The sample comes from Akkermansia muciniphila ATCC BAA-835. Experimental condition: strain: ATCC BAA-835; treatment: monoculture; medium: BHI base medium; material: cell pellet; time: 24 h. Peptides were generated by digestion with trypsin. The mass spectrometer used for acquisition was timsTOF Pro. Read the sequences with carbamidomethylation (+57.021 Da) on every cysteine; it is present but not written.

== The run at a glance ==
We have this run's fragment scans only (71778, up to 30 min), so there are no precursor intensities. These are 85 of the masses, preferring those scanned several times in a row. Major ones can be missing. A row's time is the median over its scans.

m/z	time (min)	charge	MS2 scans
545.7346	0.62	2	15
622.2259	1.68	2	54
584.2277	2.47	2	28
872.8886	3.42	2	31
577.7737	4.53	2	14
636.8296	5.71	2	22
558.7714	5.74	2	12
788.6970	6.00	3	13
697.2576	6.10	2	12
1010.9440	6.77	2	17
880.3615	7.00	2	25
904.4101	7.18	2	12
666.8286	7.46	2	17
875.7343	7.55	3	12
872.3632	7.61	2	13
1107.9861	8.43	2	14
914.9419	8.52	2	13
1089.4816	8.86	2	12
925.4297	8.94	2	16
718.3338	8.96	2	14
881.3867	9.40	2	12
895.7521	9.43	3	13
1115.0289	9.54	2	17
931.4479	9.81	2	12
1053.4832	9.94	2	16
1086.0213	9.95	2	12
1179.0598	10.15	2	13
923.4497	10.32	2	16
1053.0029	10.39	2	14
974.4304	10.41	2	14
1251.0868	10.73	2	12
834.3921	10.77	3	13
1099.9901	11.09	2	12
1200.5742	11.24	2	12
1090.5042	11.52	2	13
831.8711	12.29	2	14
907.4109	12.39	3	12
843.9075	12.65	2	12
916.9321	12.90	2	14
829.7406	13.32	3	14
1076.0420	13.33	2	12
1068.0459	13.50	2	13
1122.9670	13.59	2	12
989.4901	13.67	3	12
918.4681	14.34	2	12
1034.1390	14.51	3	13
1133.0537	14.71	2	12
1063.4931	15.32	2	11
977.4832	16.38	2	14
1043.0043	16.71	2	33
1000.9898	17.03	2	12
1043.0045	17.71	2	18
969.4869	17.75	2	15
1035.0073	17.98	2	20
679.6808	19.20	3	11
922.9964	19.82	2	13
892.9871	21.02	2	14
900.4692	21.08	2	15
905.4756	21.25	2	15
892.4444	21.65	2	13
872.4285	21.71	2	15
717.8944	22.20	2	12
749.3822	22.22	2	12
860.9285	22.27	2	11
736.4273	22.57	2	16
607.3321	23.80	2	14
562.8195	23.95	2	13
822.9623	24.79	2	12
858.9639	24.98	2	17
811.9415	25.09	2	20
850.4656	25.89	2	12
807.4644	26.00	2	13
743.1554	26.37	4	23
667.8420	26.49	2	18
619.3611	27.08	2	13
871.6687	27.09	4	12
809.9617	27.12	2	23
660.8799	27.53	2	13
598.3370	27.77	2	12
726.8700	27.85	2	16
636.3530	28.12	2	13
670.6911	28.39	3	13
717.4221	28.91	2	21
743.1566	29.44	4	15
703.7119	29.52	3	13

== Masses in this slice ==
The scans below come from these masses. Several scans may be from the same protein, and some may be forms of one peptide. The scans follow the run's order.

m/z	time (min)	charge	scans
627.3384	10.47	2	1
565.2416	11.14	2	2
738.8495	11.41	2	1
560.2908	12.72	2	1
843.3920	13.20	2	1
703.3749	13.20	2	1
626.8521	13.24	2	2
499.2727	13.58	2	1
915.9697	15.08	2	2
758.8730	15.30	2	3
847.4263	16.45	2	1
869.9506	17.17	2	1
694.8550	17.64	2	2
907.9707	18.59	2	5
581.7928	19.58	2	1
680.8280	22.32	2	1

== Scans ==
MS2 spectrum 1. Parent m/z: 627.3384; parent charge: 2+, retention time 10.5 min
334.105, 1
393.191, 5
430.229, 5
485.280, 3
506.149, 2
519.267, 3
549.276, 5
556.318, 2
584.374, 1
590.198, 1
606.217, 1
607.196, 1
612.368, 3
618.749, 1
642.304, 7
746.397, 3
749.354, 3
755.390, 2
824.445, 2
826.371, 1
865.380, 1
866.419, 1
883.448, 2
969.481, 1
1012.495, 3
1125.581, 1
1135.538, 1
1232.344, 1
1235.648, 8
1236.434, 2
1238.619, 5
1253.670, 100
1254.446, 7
Rank 1: KLEQLPDGPEK - probable, 90%
Protein: Alpha-2-macroglobulin domain protein (Amuc_1565, B2ULJ9)
Identified fragments: {"y(4)+": 430.229, "a(5)+": 584.374, "b(5)+": 612.368, "y(6)+": 642.304, "y(7)+": 755.390, "b(7)+": 824.445, "y(8)-NH3+": 866.419, "y(8)+": 883.448, "y(9)+": 1012.495, "y(10)+": 1125.581, "parent+": 1253.670}

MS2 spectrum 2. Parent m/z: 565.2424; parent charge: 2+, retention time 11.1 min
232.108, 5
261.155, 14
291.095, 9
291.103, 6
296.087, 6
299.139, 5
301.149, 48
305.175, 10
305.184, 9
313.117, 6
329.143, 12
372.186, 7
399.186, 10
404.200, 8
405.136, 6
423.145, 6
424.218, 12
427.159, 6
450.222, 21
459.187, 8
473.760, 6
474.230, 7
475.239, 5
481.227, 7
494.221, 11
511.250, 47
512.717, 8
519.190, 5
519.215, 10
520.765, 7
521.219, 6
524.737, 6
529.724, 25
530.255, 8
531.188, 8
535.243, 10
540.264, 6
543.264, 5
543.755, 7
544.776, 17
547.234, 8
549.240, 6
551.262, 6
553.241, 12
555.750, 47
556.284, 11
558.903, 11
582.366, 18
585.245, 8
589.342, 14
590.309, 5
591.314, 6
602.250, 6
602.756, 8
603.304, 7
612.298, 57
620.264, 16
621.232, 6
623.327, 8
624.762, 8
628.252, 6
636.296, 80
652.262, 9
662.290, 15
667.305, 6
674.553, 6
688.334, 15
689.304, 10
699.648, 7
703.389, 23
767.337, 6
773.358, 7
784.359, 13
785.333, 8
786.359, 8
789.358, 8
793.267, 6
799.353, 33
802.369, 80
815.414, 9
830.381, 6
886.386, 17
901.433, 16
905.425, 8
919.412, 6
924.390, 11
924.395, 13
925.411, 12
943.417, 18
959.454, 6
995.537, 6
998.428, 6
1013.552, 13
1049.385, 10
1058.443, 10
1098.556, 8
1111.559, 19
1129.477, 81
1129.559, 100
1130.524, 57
Rank 1: AN[+0.9840]GSYWDSTK - secure, 99%
Protein: Alpha-2-macroglobulin domain protein (Amuc_1565, B2ULJ9)
Identified fragments: {"b(4)-H2O+": 313.117, "y(4)+": 450.222, "y(9)-NH3++": 521.219, "y(9)++": 529.724, "y(5)+": 636.296, "y(6)+": 799.353, "y(7)+": 886.386, "y(8)-H2O+": 925.411, "y(8)+": 943.417, "y(9)+": 1058.443, "parent+": 1129.477}

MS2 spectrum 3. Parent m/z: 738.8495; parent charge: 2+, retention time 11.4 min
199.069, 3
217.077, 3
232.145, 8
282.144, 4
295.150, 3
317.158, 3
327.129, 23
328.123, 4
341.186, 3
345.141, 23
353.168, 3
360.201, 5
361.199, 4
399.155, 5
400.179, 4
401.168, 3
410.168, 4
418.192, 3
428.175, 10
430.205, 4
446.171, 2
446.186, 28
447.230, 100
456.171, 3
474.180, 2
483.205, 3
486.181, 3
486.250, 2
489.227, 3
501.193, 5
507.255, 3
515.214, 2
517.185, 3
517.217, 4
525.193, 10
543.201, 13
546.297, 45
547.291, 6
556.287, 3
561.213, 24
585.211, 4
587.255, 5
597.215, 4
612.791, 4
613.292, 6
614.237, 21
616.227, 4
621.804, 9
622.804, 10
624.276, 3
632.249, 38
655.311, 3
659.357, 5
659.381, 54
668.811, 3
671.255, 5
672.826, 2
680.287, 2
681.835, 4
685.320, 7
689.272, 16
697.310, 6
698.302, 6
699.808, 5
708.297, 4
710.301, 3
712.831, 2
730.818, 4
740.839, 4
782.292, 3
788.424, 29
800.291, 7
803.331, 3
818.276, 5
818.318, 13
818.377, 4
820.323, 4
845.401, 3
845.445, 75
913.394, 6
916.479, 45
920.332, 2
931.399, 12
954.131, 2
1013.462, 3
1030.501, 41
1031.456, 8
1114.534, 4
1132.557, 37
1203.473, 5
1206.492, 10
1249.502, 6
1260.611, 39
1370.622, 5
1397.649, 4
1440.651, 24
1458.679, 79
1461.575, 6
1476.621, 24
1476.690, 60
Rank 1: DTQTDAGELVSQGR - secure, 99%
Protein: Alpha-2-macroglobulin domain protein (Amuc_1565, B2ULJ9)
Identified fragments: {"b(2)-H2O+": 199.069, "b(3)-H2O+": 327.129, "b(3)+": 345.141, "y(3)+": 360.201, "a(4)+": 418.192, "b(4)-H2O+": 428.175, "y(4)-NH3+": 430.205, "b(4)+": 446.186, "y(4)+": 447.230, "y(10)-H2O++": 507.255, "b(5)-H2O+": 543.201, "y(5)+": 546.297, "b(5)+": 561.213, "b(6)-H2O+": 614.237, "y(12)-H2O++": 621.804, "b(6)+": 632.249, "y(6)+": 659.381, "b(7)-H2O+": 671.255, "y(13)-NH3++": 672.826, "b(7)+": 689.272, "y(7)+": 788.424, "b(8)+": 818.318, "y(8)+": 845.445, "b(9)-H2O+": 913.394, "y(9)+": 916.479, "b(9)+": 931.399, "y(11)+": 1132.557, "y(12)+": 1260.611, "parent+": 1476.690}

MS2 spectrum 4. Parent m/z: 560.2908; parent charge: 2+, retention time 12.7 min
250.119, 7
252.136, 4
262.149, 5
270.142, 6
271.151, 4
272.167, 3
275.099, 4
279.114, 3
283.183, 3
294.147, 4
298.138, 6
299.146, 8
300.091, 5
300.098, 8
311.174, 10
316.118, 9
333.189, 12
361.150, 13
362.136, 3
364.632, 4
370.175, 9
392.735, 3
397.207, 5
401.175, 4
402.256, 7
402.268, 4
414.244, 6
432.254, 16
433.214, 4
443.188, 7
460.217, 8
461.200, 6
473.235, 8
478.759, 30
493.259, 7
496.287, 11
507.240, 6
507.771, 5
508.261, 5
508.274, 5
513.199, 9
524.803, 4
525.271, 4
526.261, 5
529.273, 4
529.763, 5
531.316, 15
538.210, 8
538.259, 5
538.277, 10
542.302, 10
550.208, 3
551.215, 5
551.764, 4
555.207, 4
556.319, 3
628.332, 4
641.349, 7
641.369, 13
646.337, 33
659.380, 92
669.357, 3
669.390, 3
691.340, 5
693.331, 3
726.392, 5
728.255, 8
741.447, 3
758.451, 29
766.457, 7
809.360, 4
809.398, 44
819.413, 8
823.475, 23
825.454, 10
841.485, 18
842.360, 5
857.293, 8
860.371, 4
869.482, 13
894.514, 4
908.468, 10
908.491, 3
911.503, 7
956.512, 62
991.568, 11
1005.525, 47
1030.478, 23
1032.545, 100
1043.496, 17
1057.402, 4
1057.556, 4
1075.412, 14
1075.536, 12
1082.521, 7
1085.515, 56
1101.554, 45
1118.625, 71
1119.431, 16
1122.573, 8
Rank 1: NPVYDEAALK - probable, 90%
Protein: Alpha-2-macroglobulin domain protein (Amuc_1565, B2ULJ9)
Identified fragments: {"b(3)-NH3+": 294.147, "b(3)+": 311.174, "y(4)+": 402.268, "y(5)+": 531.316, "parent-NH3++": 551.764, "y(6)-H2O+": 628.332, "y(6)+": 646.337, "y(7)+": 809.398, "b(8)-H2O+": 842.360, "b(8)+": 860.371, "y(8)+": 908.468, "y(9)+": 1005.525}

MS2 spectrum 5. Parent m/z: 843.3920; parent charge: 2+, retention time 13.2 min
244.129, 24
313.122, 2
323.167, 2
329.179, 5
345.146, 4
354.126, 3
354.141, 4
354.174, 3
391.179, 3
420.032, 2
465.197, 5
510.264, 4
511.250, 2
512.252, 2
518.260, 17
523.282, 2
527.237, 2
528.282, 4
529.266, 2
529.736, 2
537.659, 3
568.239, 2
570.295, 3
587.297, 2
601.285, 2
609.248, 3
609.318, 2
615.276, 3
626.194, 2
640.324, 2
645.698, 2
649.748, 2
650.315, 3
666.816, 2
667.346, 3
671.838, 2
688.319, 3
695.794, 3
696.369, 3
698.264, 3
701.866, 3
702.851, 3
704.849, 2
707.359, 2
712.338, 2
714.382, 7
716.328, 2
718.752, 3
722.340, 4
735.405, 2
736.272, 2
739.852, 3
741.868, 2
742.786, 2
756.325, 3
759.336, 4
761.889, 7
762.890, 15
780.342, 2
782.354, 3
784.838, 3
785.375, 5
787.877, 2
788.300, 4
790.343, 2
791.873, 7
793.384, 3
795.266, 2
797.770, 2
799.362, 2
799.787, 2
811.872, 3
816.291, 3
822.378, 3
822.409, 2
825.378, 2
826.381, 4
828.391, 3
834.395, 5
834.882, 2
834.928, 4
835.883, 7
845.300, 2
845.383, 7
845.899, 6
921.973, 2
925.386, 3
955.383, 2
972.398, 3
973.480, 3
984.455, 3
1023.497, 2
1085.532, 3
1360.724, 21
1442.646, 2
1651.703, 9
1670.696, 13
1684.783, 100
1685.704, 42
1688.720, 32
Rank 1: IGISM[+15.9949]PVEQNNDQPQ - probable, 90%
Protein: Alpha-2-macroglobulin domain protein (Amuc_1565, B2ULJ9)
Identified fragments: {"y(2)+": 244.129, "y(3)-H2O+": 354.174, "b(5)+": 518.260, "b(7)-H2O+": 696.369, "y(6)-NH3+": 698.264, "b(7)+": 714.382, "parent-H2O++": 834.395, "parent-NH3++": 834.882, "y(8)-NH3+": 955.383, "y(8)+": 972.398, "b(10)+": 1085.532, "b(13)+": 1442.646}

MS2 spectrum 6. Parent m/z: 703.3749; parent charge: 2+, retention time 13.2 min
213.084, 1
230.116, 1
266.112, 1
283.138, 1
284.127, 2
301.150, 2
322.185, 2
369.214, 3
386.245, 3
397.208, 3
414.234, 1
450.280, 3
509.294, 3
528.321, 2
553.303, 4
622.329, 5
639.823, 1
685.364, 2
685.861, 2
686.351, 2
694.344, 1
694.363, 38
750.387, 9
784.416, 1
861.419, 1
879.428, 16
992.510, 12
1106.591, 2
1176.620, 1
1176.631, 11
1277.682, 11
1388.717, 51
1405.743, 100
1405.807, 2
Rank 1: QTALLEQGDKFR - secure, 99%
Protein: Alpha-2-macroglobulin domain protein (Amuc_1565, B2ULJ9)
Identified fragments: {"b(2)-NH3+": 213.084, "b(2)+": 230.116, "b(3)-H2O+": 283.138, "b(3)-NH3+": 284.127, "b(3)+": 301.150, "y(2)+": 322.185, "b(4)-NH3+": 397.208, "b(4)+": 414.234, "y(3)+": 450.280, "y(9)++": 553.303, "y(5)+": 622.329, "parent-H2O++": 694.363, "y(6)+": 750.387, "b(7)+": 784.416, "y(7)-H2O+": 861.419, "y(7)+": 879.428, "y(8)+": 992.510, "y(10)+": 1176.631, "y(11)+": 1277.682, "parent+": 1405.743}

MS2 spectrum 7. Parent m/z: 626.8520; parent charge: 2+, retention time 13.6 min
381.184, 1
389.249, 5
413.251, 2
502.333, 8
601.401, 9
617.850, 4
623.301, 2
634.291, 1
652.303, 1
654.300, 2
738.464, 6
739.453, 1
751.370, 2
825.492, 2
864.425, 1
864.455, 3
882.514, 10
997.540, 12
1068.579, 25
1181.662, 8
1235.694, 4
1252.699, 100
Rank 1: ALADGSHVITIR - secure, 99%
Protein: Alpha-2-macroglobulin domain protein (Amuc_1565, B2ULJ9)
Identified fragments: {"int(GSHV)": 381.184, "y(3)+": 389.249, "y(7)++": 413.251, "y(4)+": 502.333, "y(5)+": 601.401, "parent-H2O++": 617.850, "b(7)-H2O+": 634.291, "b(7)+": 652.303, "y(6)+": 738.464, "b(8)+": 751.370, "y(7)+": 825.492, "b(9)+": 864.455, "y(8)+": 882.514, "y(9)+": 997.540, "y(10)+": 1068.579, "y(11)+": 1181.662, "parent+": 1252.699}

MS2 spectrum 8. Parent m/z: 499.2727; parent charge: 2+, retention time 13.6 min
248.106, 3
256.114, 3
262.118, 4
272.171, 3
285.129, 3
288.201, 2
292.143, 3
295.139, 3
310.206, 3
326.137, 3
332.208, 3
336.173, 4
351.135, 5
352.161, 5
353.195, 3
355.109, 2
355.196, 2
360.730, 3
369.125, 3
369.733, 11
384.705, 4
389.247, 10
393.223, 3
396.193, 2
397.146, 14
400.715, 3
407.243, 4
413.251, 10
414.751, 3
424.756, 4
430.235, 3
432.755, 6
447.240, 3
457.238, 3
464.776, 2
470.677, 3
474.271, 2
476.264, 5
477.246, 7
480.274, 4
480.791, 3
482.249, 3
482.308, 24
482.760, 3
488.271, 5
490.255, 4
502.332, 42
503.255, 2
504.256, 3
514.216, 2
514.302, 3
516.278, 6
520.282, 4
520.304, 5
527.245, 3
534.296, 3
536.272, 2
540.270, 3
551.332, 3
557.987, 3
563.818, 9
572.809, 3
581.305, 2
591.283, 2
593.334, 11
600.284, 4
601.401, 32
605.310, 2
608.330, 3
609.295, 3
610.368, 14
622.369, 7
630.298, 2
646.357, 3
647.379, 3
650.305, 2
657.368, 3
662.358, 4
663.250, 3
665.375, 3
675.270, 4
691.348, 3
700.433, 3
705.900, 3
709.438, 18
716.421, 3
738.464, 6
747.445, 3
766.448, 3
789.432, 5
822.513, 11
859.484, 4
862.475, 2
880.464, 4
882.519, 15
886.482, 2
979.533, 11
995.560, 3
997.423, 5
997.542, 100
Relative to scan 7, the neutral mass is about 255.16 Da lighter. Shared peaks include scan 7's y(3)+, y(4)+, y(5)+, y(6)+, y(7)++ and y(8)+. Moved by the same mass: that scan's b(7)+ to 397.146 (b(4)+ here), b(9)+ to 609.295 (b(6)+ here).
Rank 1: DGSHVITIR - secure, 99%
Protein: Alpha-2-macroglobulin domain protein (Amuc_1565, B2ULJ9)
Identified fragments: {"y(2)+": 288.201, "y(6)-H2O++": 360.730, "y(6)++": 369.733, "y(3)+": 389.247, "b(4)+": 397.146, "y(7)++": 413.251, "y(8)-H2O++": 432.755, "y(4)+": 502.332, "a(6)+": 581.305, "b(6)-H2O+": 591.283, "y(5)+": 601.401, "b(6)+": 609.295, "y(6)+": 738.464, "y(8)+": 882.519, "parent+": 997.542}

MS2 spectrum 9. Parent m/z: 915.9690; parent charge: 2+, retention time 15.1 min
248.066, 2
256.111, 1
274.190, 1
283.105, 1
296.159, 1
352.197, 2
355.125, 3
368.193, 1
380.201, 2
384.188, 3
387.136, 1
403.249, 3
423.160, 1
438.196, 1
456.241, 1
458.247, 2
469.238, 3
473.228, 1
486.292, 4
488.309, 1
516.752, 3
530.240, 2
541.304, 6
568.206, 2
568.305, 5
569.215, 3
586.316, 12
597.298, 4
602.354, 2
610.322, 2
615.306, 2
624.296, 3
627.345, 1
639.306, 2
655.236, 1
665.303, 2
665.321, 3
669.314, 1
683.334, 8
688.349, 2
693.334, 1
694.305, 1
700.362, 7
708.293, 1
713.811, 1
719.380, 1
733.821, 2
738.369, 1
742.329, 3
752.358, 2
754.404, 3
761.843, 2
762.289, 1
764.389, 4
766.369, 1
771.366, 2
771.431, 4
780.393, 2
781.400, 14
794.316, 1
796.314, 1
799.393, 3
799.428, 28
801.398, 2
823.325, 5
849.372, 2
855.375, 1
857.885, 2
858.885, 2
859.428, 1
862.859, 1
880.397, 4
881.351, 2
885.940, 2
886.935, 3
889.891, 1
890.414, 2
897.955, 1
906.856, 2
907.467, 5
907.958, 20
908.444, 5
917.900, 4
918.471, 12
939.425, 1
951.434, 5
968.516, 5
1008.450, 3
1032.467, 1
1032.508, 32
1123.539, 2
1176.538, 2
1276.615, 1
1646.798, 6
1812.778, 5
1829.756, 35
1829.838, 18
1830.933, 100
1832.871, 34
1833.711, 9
Rank 1: IASNTVNVPEGM[+15.9949]LSGAVR - uncertain, 45% or IASNTVNVPEGM[+15.9949]ISGAVR - uncertain, 45%
The I/L forms fit the peaks equally well.
Protein: Alpha-2-macroglobulin domain protein (Amuc_1565, B2ULJ9)
Identified fragments under the best match: {"y(2)+": 274.190, "b(4)-H2O+": 368.193, "b(5)-H2O+": 469.238, "y(10)++": 516.752, "b(6)-H2O+": 568.305, "b(6)+": 586.316, "y(6)+": 602.354, "b(7)-NH3+": 683.334, "b(7)+": 700.362, "a(8)+": 771.431, "y(15)++": 780.393, "b(8)+": 799.428, "y(17)++": 859.428, "parent-NH3++": 907.467, "y(10)-CH4SO+": 968.516, "y(10)+": 1032.508, "y(16)+": 1646.798, "parent+": 1830.933}

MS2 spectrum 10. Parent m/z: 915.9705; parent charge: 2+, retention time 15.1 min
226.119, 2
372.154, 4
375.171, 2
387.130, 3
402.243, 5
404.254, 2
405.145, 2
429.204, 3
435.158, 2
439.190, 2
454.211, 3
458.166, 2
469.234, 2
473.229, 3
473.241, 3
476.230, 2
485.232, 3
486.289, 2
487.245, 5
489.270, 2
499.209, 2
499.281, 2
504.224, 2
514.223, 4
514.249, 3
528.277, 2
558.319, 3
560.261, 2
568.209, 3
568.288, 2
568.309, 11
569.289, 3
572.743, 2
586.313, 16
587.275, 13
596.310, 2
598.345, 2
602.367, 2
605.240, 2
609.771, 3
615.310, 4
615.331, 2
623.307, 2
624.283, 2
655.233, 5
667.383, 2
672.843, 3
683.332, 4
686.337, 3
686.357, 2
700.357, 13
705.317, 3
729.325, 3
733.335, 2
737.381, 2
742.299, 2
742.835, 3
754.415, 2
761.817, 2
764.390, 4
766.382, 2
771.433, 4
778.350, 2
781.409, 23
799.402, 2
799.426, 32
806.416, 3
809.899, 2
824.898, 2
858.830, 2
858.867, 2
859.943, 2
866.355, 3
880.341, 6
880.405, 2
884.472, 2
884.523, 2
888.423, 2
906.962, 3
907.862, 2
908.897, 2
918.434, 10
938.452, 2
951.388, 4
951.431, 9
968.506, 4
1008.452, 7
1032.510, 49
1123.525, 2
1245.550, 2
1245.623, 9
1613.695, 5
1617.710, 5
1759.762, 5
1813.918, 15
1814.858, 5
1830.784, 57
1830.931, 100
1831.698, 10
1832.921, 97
Rank 1: IASNTVNVPEGM[+15.9949]LSGAVR - uncertain, 45% or IASNTVNVPEGM[+15.9949]ISGAVR - uncertain, 45%
The I/L forms fit the peaks equally well.
Protein: Alpha-2-macroglobulin domain protein (Amuc_1565, B2ULJ9)
Identified fragments under the best match: {"y(4)+": 402.243, "int(NTVN)": 429.204, "b(5)-H2O+": 469.234, "b(5)+": 487.245, "y(5)+": 489.270, "a(6)+": 558.319, "b(6)-H2O+": 568.309, "b(6)-NH3+": 569.289, "b(6)+": 586.313, "y(6)+": 602.367, "y(12)++": 623.307, "y(13)++": 672.843, "b(7)-NH3+": 683.332, "b(7)+": 700.357, "a(8)+": 771.433, "b(8)-H2O+": 781.409, "b(8)+": 799.426, "y(8)+": 806.416, "parent-H2O++": 906.962, "y(9)-NH3+": 918.434, "y(10)-CH4SO+": 968.506, "y(10)+": 1032.510, "y(12)+": 1245.623, "parent+": 1830.931}

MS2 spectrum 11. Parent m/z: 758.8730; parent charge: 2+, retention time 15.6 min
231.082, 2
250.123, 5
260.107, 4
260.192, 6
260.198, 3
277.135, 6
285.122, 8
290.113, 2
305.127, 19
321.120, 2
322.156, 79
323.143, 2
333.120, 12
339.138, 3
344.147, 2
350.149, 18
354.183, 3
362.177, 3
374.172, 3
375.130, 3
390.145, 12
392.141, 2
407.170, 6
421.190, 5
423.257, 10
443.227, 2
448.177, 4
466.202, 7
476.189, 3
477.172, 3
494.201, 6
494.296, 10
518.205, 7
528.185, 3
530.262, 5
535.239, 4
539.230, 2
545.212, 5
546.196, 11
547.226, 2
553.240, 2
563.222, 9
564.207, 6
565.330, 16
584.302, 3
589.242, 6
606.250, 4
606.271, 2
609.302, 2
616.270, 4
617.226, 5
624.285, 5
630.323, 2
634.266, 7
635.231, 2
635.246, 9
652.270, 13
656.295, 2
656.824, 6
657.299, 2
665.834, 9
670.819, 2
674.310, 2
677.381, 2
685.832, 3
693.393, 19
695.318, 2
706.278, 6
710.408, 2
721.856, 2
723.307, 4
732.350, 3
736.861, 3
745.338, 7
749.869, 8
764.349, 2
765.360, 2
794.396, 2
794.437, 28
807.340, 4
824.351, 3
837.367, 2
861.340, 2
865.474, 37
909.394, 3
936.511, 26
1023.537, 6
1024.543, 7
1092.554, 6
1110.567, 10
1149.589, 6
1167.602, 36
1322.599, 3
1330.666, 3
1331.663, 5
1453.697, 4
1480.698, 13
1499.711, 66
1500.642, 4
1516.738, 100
Rank 1: WYGSSAATQAAYLK - secure, 99%
Protein: Alpha-2-macroglobulin domain protein (Amuc_1565, B2ULJ9)
Identified fragments: {"y(2)+": 260.198, "a(2)+": 322.156, "b(2)+": 350.149, "b(3)+": 407.170, "y(3)+": 423.257, "b(4)-H2O+": 476.189, "b(4)+": 494.201, "y(4)+": 494.296, "b(5)-H2O+": 563.222, "y(5)+": 565.330, "y(12)++": 584.302, "b(6)-H2O+": 634.266, "b(6)+": 652.270, "y(13)-H2O++": 656.824, "y(13)++": 665.834, "y(6)+": 693.393, "b(7)+": 723.307, "parent-H2O++": 749.869, "y(7)+": 794.437, "b(8)+": 824.351, "y(8)+": 865.474, "y(9)+": 936.511, "y(10)+": 1023.537, "y(10)+ isotope": 1024.543, "y(11)-H2O+": 1092.554, "y(11)+": 1110.567, "y(12)-H2O+": 1149.589, "y(12)+": 1167.602, "y(13)+": 1330.666, "parent+": 1516.738}

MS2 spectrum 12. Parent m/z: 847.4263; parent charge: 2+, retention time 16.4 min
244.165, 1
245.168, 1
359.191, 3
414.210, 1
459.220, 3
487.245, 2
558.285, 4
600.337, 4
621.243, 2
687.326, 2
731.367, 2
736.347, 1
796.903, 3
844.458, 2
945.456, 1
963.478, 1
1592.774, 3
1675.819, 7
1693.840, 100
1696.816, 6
Rank 1: TKNDVEYLMLQDPK - secure, 99%
Protein: Alpha-2-macroglobulin domain protein (Amuc_1565, B2ULJ9)
Identified fragments: {"y(2)+": 244.165, "y(3)+": 359.191, "b(4)+": 459.220, "y(4)+": 487.245, "b(5)+": 558.285, "y(5)+": 600.337, "b(6)+": 687.326, "y(6)+": 731.367, "y(13)++": 796.903, "y(7)+": 844.458, "b(8)-H2O+": 945.456, "b(8)+": 963.478, "y(13)+": 1592.774, "parent+": 1693.840}

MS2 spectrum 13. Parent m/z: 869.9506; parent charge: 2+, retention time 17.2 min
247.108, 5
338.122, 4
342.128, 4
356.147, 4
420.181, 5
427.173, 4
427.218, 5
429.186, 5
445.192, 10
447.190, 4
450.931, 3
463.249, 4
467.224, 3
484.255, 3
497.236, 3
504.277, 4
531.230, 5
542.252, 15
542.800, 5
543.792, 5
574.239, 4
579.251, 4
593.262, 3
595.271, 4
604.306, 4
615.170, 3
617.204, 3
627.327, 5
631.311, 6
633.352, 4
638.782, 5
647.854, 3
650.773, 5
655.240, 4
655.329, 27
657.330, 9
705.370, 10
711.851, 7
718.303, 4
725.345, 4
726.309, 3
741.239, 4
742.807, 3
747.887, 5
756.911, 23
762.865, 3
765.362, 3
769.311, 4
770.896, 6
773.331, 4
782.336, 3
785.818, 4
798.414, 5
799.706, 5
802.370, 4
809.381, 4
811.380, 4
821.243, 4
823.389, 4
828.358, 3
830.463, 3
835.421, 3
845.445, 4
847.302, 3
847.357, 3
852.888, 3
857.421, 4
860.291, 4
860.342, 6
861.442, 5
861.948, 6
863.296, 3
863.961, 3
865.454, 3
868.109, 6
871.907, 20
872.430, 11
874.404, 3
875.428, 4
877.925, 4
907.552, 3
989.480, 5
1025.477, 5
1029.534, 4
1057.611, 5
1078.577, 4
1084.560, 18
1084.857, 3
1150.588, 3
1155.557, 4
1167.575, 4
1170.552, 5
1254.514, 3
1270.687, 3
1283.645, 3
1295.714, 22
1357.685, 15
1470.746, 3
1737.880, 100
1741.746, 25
Rank 1: SLEDPIPAAGNAVTVER - favoured, 65%
Protein: Alpha-2-macroglobulin domain protein (Amuc_1565, B2ULJ9), if the peptide is right
Identified fragments: {"b(4)+": 445.192, "y(4)+": 504.277, "b(5)+": 542.252, "y(13)++": 647.854, "b(6)+": 655.329, "y(14)++": 705.370, "y(8)+": 845.445, "parent-NH3++": 861.442, "parent-NH3++ isotope": 861.948, "y(11)+": 1084.560}

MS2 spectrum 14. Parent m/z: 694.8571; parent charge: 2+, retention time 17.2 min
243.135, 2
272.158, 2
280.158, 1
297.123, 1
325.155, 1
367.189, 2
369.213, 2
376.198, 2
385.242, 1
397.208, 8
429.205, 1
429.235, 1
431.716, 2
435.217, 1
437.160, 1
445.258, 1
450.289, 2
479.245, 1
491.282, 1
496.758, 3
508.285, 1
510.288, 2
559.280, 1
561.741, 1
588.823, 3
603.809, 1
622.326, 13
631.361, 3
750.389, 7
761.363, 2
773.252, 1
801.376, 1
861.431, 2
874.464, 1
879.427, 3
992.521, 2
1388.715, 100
Against scan 6, the neutral mass is about 17.04 Da lighter. The peaks in common include scan 6's y(3)+, y(5)+, y(6)+, y(7)+ and y(8)+. Shifted by that mass: that scan's b(4)+ to 397.208.
Rank 1: [-17.0265]-QTALLEQGDKFR - secure, 99%
Protein: Alpha-2-macroglobulin domain protein (Amuc_1565, B2ULJ9)
Identified fragments: {"y(6)-NH3++": 367.189, "a(4)+": 369.213, "b(4)+": 397.208, "y(3)+": 450.289, "y(8)++": 496.758, "b(5)+": 510.288, "y(10)++": 588.823, "y(5)+": 622.326, "y(6)+": 750.389, "y(7)-H2O+": 861.431, "y(7)+": 879.427, "y(8)+": 992.521, "parent+": 1388.715}

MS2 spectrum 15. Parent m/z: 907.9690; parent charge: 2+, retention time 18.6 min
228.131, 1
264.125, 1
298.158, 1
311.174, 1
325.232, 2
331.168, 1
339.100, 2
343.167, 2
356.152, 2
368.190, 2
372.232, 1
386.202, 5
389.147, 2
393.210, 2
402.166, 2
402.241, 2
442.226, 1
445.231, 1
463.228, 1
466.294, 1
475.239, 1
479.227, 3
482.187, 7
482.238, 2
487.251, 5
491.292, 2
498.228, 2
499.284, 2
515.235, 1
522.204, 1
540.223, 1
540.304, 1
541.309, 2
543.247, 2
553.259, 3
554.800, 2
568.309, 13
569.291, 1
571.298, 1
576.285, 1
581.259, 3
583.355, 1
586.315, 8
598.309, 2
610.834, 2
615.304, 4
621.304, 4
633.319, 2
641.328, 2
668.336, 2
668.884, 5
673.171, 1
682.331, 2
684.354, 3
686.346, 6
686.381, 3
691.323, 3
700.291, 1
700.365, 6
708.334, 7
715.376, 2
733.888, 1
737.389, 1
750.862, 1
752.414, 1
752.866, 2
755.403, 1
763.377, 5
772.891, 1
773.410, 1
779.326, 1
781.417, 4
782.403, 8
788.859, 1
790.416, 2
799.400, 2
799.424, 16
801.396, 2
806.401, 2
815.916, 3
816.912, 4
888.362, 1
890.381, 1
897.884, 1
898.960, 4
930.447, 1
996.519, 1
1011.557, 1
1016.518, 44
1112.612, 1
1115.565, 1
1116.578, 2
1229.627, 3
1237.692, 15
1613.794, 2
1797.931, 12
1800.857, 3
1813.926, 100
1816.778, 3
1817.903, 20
Rank 1: IASNTVNVPEGMLSGAVR - uncertain, 45% or IASNTVNVPEGMISGAVR - uncertain, 45%
The I/L forms fit the peaks equally well.
Protein: Alpha-2-macroglobulin domain protein (Amuc_1565, B2ULJ9)
Identified fragments under the best match: {"int(GAV)": 228.131, "b(4)-H2O+": 368.190, "b(4)+": 386.202, "y(4)+": 402.241, "b(5)+": 487.251, "b(6)-H2O+": 568.309, "b(6)-NH3+": 569.291, "b(6)+": 586.315, "b(7)+": 700.365, "y(14)++": 715.376, "y(8)-NH3+": 773.410, "b(8)-H2O+": 781.417, "b(8)-NH3+": 782.403, "y(8)+": 790.416, "b(8)+": 799.424, "y(16)++": 815.916, "parent-H2O++": 898.960, "y(10)+": 1016.518, "y(12)+": 1229.627, "y(16)-NH3+": 1613.794}

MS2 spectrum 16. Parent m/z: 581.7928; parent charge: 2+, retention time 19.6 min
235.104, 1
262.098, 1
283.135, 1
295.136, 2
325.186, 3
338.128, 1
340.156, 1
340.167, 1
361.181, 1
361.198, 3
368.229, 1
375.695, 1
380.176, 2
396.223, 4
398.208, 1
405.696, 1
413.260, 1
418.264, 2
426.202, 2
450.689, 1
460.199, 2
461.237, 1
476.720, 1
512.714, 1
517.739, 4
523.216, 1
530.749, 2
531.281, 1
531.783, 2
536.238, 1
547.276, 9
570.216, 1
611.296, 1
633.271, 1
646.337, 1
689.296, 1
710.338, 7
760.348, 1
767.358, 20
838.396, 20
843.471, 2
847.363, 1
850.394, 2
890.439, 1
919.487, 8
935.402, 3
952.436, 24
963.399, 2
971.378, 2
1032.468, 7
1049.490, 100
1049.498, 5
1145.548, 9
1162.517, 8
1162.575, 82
Rank 1: LPNAGYWWR - secure, 99%
Protein: Alpha-2-macroglobulin domain protein (Amuc_1565, B2ULJ9)
Identified fragments: {"b(3)+": 325.186, "y(2)+": 361.198, "a(4)+": 368.229, "b(4)+": 396.223, "y(7)++": 476.720, "y(3)+": 547.276, "int(PNAGYW)": 689.296, "y(4)+": 710.338, "y(5)+": 767.358, "y(6)+": 838.396, "y(7)-NH3+": 935.402, "y(7)+": 952.436, "y(8)-NH3+": 1032.468, "y(8)+": 1049.498, "parent+": 1162.575}

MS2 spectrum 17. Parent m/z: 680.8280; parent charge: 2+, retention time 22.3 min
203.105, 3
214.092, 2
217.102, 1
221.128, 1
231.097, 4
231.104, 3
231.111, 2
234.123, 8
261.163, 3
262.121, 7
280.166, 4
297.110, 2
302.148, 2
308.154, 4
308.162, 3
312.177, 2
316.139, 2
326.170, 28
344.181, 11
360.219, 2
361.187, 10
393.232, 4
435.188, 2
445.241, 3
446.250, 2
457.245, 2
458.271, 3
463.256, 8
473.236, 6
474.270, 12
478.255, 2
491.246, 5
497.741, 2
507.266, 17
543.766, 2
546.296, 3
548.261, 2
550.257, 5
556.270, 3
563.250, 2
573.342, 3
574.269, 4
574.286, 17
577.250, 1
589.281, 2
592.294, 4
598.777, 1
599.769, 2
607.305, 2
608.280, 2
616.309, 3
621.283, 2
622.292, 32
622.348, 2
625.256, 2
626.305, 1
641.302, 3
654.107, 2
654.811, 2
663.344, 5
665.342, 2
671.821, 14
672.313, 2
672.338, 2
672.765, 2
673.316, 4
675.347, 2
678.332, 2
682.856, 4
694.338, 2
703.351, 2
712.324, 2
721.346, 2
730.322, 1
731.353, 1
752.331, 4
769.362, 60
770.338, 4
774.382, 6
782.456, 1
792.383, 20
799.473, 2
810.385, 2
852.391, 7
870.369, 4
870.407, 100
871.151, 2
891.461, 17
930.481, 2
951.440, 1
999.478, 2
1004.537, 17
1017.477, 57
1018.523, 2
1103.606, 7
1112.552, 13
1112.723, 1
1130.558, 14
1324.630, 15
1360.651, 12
Rank 1: ETLFTFDNAFR - secure, 99%
Protein: Alpha-2-macroglobulin domain protein (Amuc_1565, B2ULJ9)
Identified fragments: {"a(2)+": 203.105, "b(2)+": 231.097, "b(3)-H2O+": 326.170, "b(3)+": 344.181, "a(4)+": 463.256, "b(4)-H2O+": 473.236, "b(4)+": 491.246, "y(4)+": 507.266, "b(5)-H2O+": 574.286, "b(5)+": 592.294, "y(10)-H2O++": 607.305, "y(10)++": 616.309, "y(5)+": 622.292, "parent-H2O++": 671.821, "parent-NH3++": 672.313, "b(6)-H2O+": 721.346, "y(6)-NH3+": 752.331, "y(6)+": 769.362, "y(7)-H2O+": 852.391, "y(7)+": 870.407, "y(8)+": 1017.477, "y(9)-H2O+": 1112.552, "y(9)+": 1130.558, "parent+": 1360.651}

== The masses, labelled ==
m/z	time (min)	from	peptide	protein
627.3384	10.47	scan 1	KLEQLPDGPEK	Alpha-2-macroglobulin domain protein (B2ULJ9)
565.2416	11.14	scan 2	AN[+0.9840]GSYWDSTK	Alpha-2-macroglobulin domain protein (B2ULJ9)
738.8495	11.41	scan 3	DTQTDAGELVSQGR	Alpha-2-macroglobulin domain protein (B2ULJ9)
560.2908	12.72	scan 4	NPVYDEAALK	Alpha-2-macroglobulin domain protein (B2ULJ9)
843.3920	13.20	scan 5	IGISM[+15.9949]PVEQNNDQPQ	Alpha-2-macroglobulin domain protein (B2ULJ9)
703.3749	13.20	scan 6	QTALLEQGDKFR	Alpha-2-macroglobulin domain protein (B2ULJ9)
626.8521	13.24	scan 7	ALADGSHVITIR	Alpha-2-macroglobulin domain protein (B2ULJ9)
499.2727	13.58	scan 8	DGSHVITIR	Alpha-2-macroglobulin domain protein (B2ULJ9)
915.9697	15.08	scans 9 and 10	IASNTVNVPEGM[+15.9949]LSGAVR (I or L uncertain)	Alpha-2-macroglobulin domain protein (B2ULJ9)
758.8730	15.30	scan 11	WYGSSAATQAAYLK	Alpha-2-macroglobulin domain protein (B2ULJ9)
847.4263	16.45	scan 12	TKNDVEYLMLQDPK	Alpha-2-macroglobulin domain protein (B2ULJ9)
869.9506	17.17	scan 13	SLEDPIPAAGNAVTVER (uncertain)	Alpha-2-macroglobulin domain protein (B2ULJ9), if the peptide is right
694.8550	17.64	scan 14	[-17.0265]-QTALLEQGDKFR	Alpha-2-macroglobulin domain protein (B2ULJ9)
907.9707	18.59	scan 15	IASNTVNVPEGMLSGAVR (I or L uncertain)	Alpha-2-macroglobulin domain protein (B2ULJ9)
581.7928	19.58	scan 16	LPNAGYWWR	Alpha-2-macroglobulin domain protein (B2ULJ9)
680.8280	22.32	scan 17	ETLFTFDNAFR	Alpha-2-macroglobulin domain protein (B2ULJ9)

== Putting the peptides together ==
- Scans 1, 2, 3, 4, 5, 6, 7, 8, 9, 10, 11, 12, 14, 15, 16 and 17: 13 peptides of Alpha-2-macroglobulin domain protein (Amuc_1565, B2ULJ9). These scans cover residues 1612-1621, 1664-1681, 1690-1712, 1803-1825, 1849-1858, 1900-1910, 1915-1926, 1977-1990, 2018-2031 and 2111-2125 of its 2125 residues. Scan 13 may belong here too.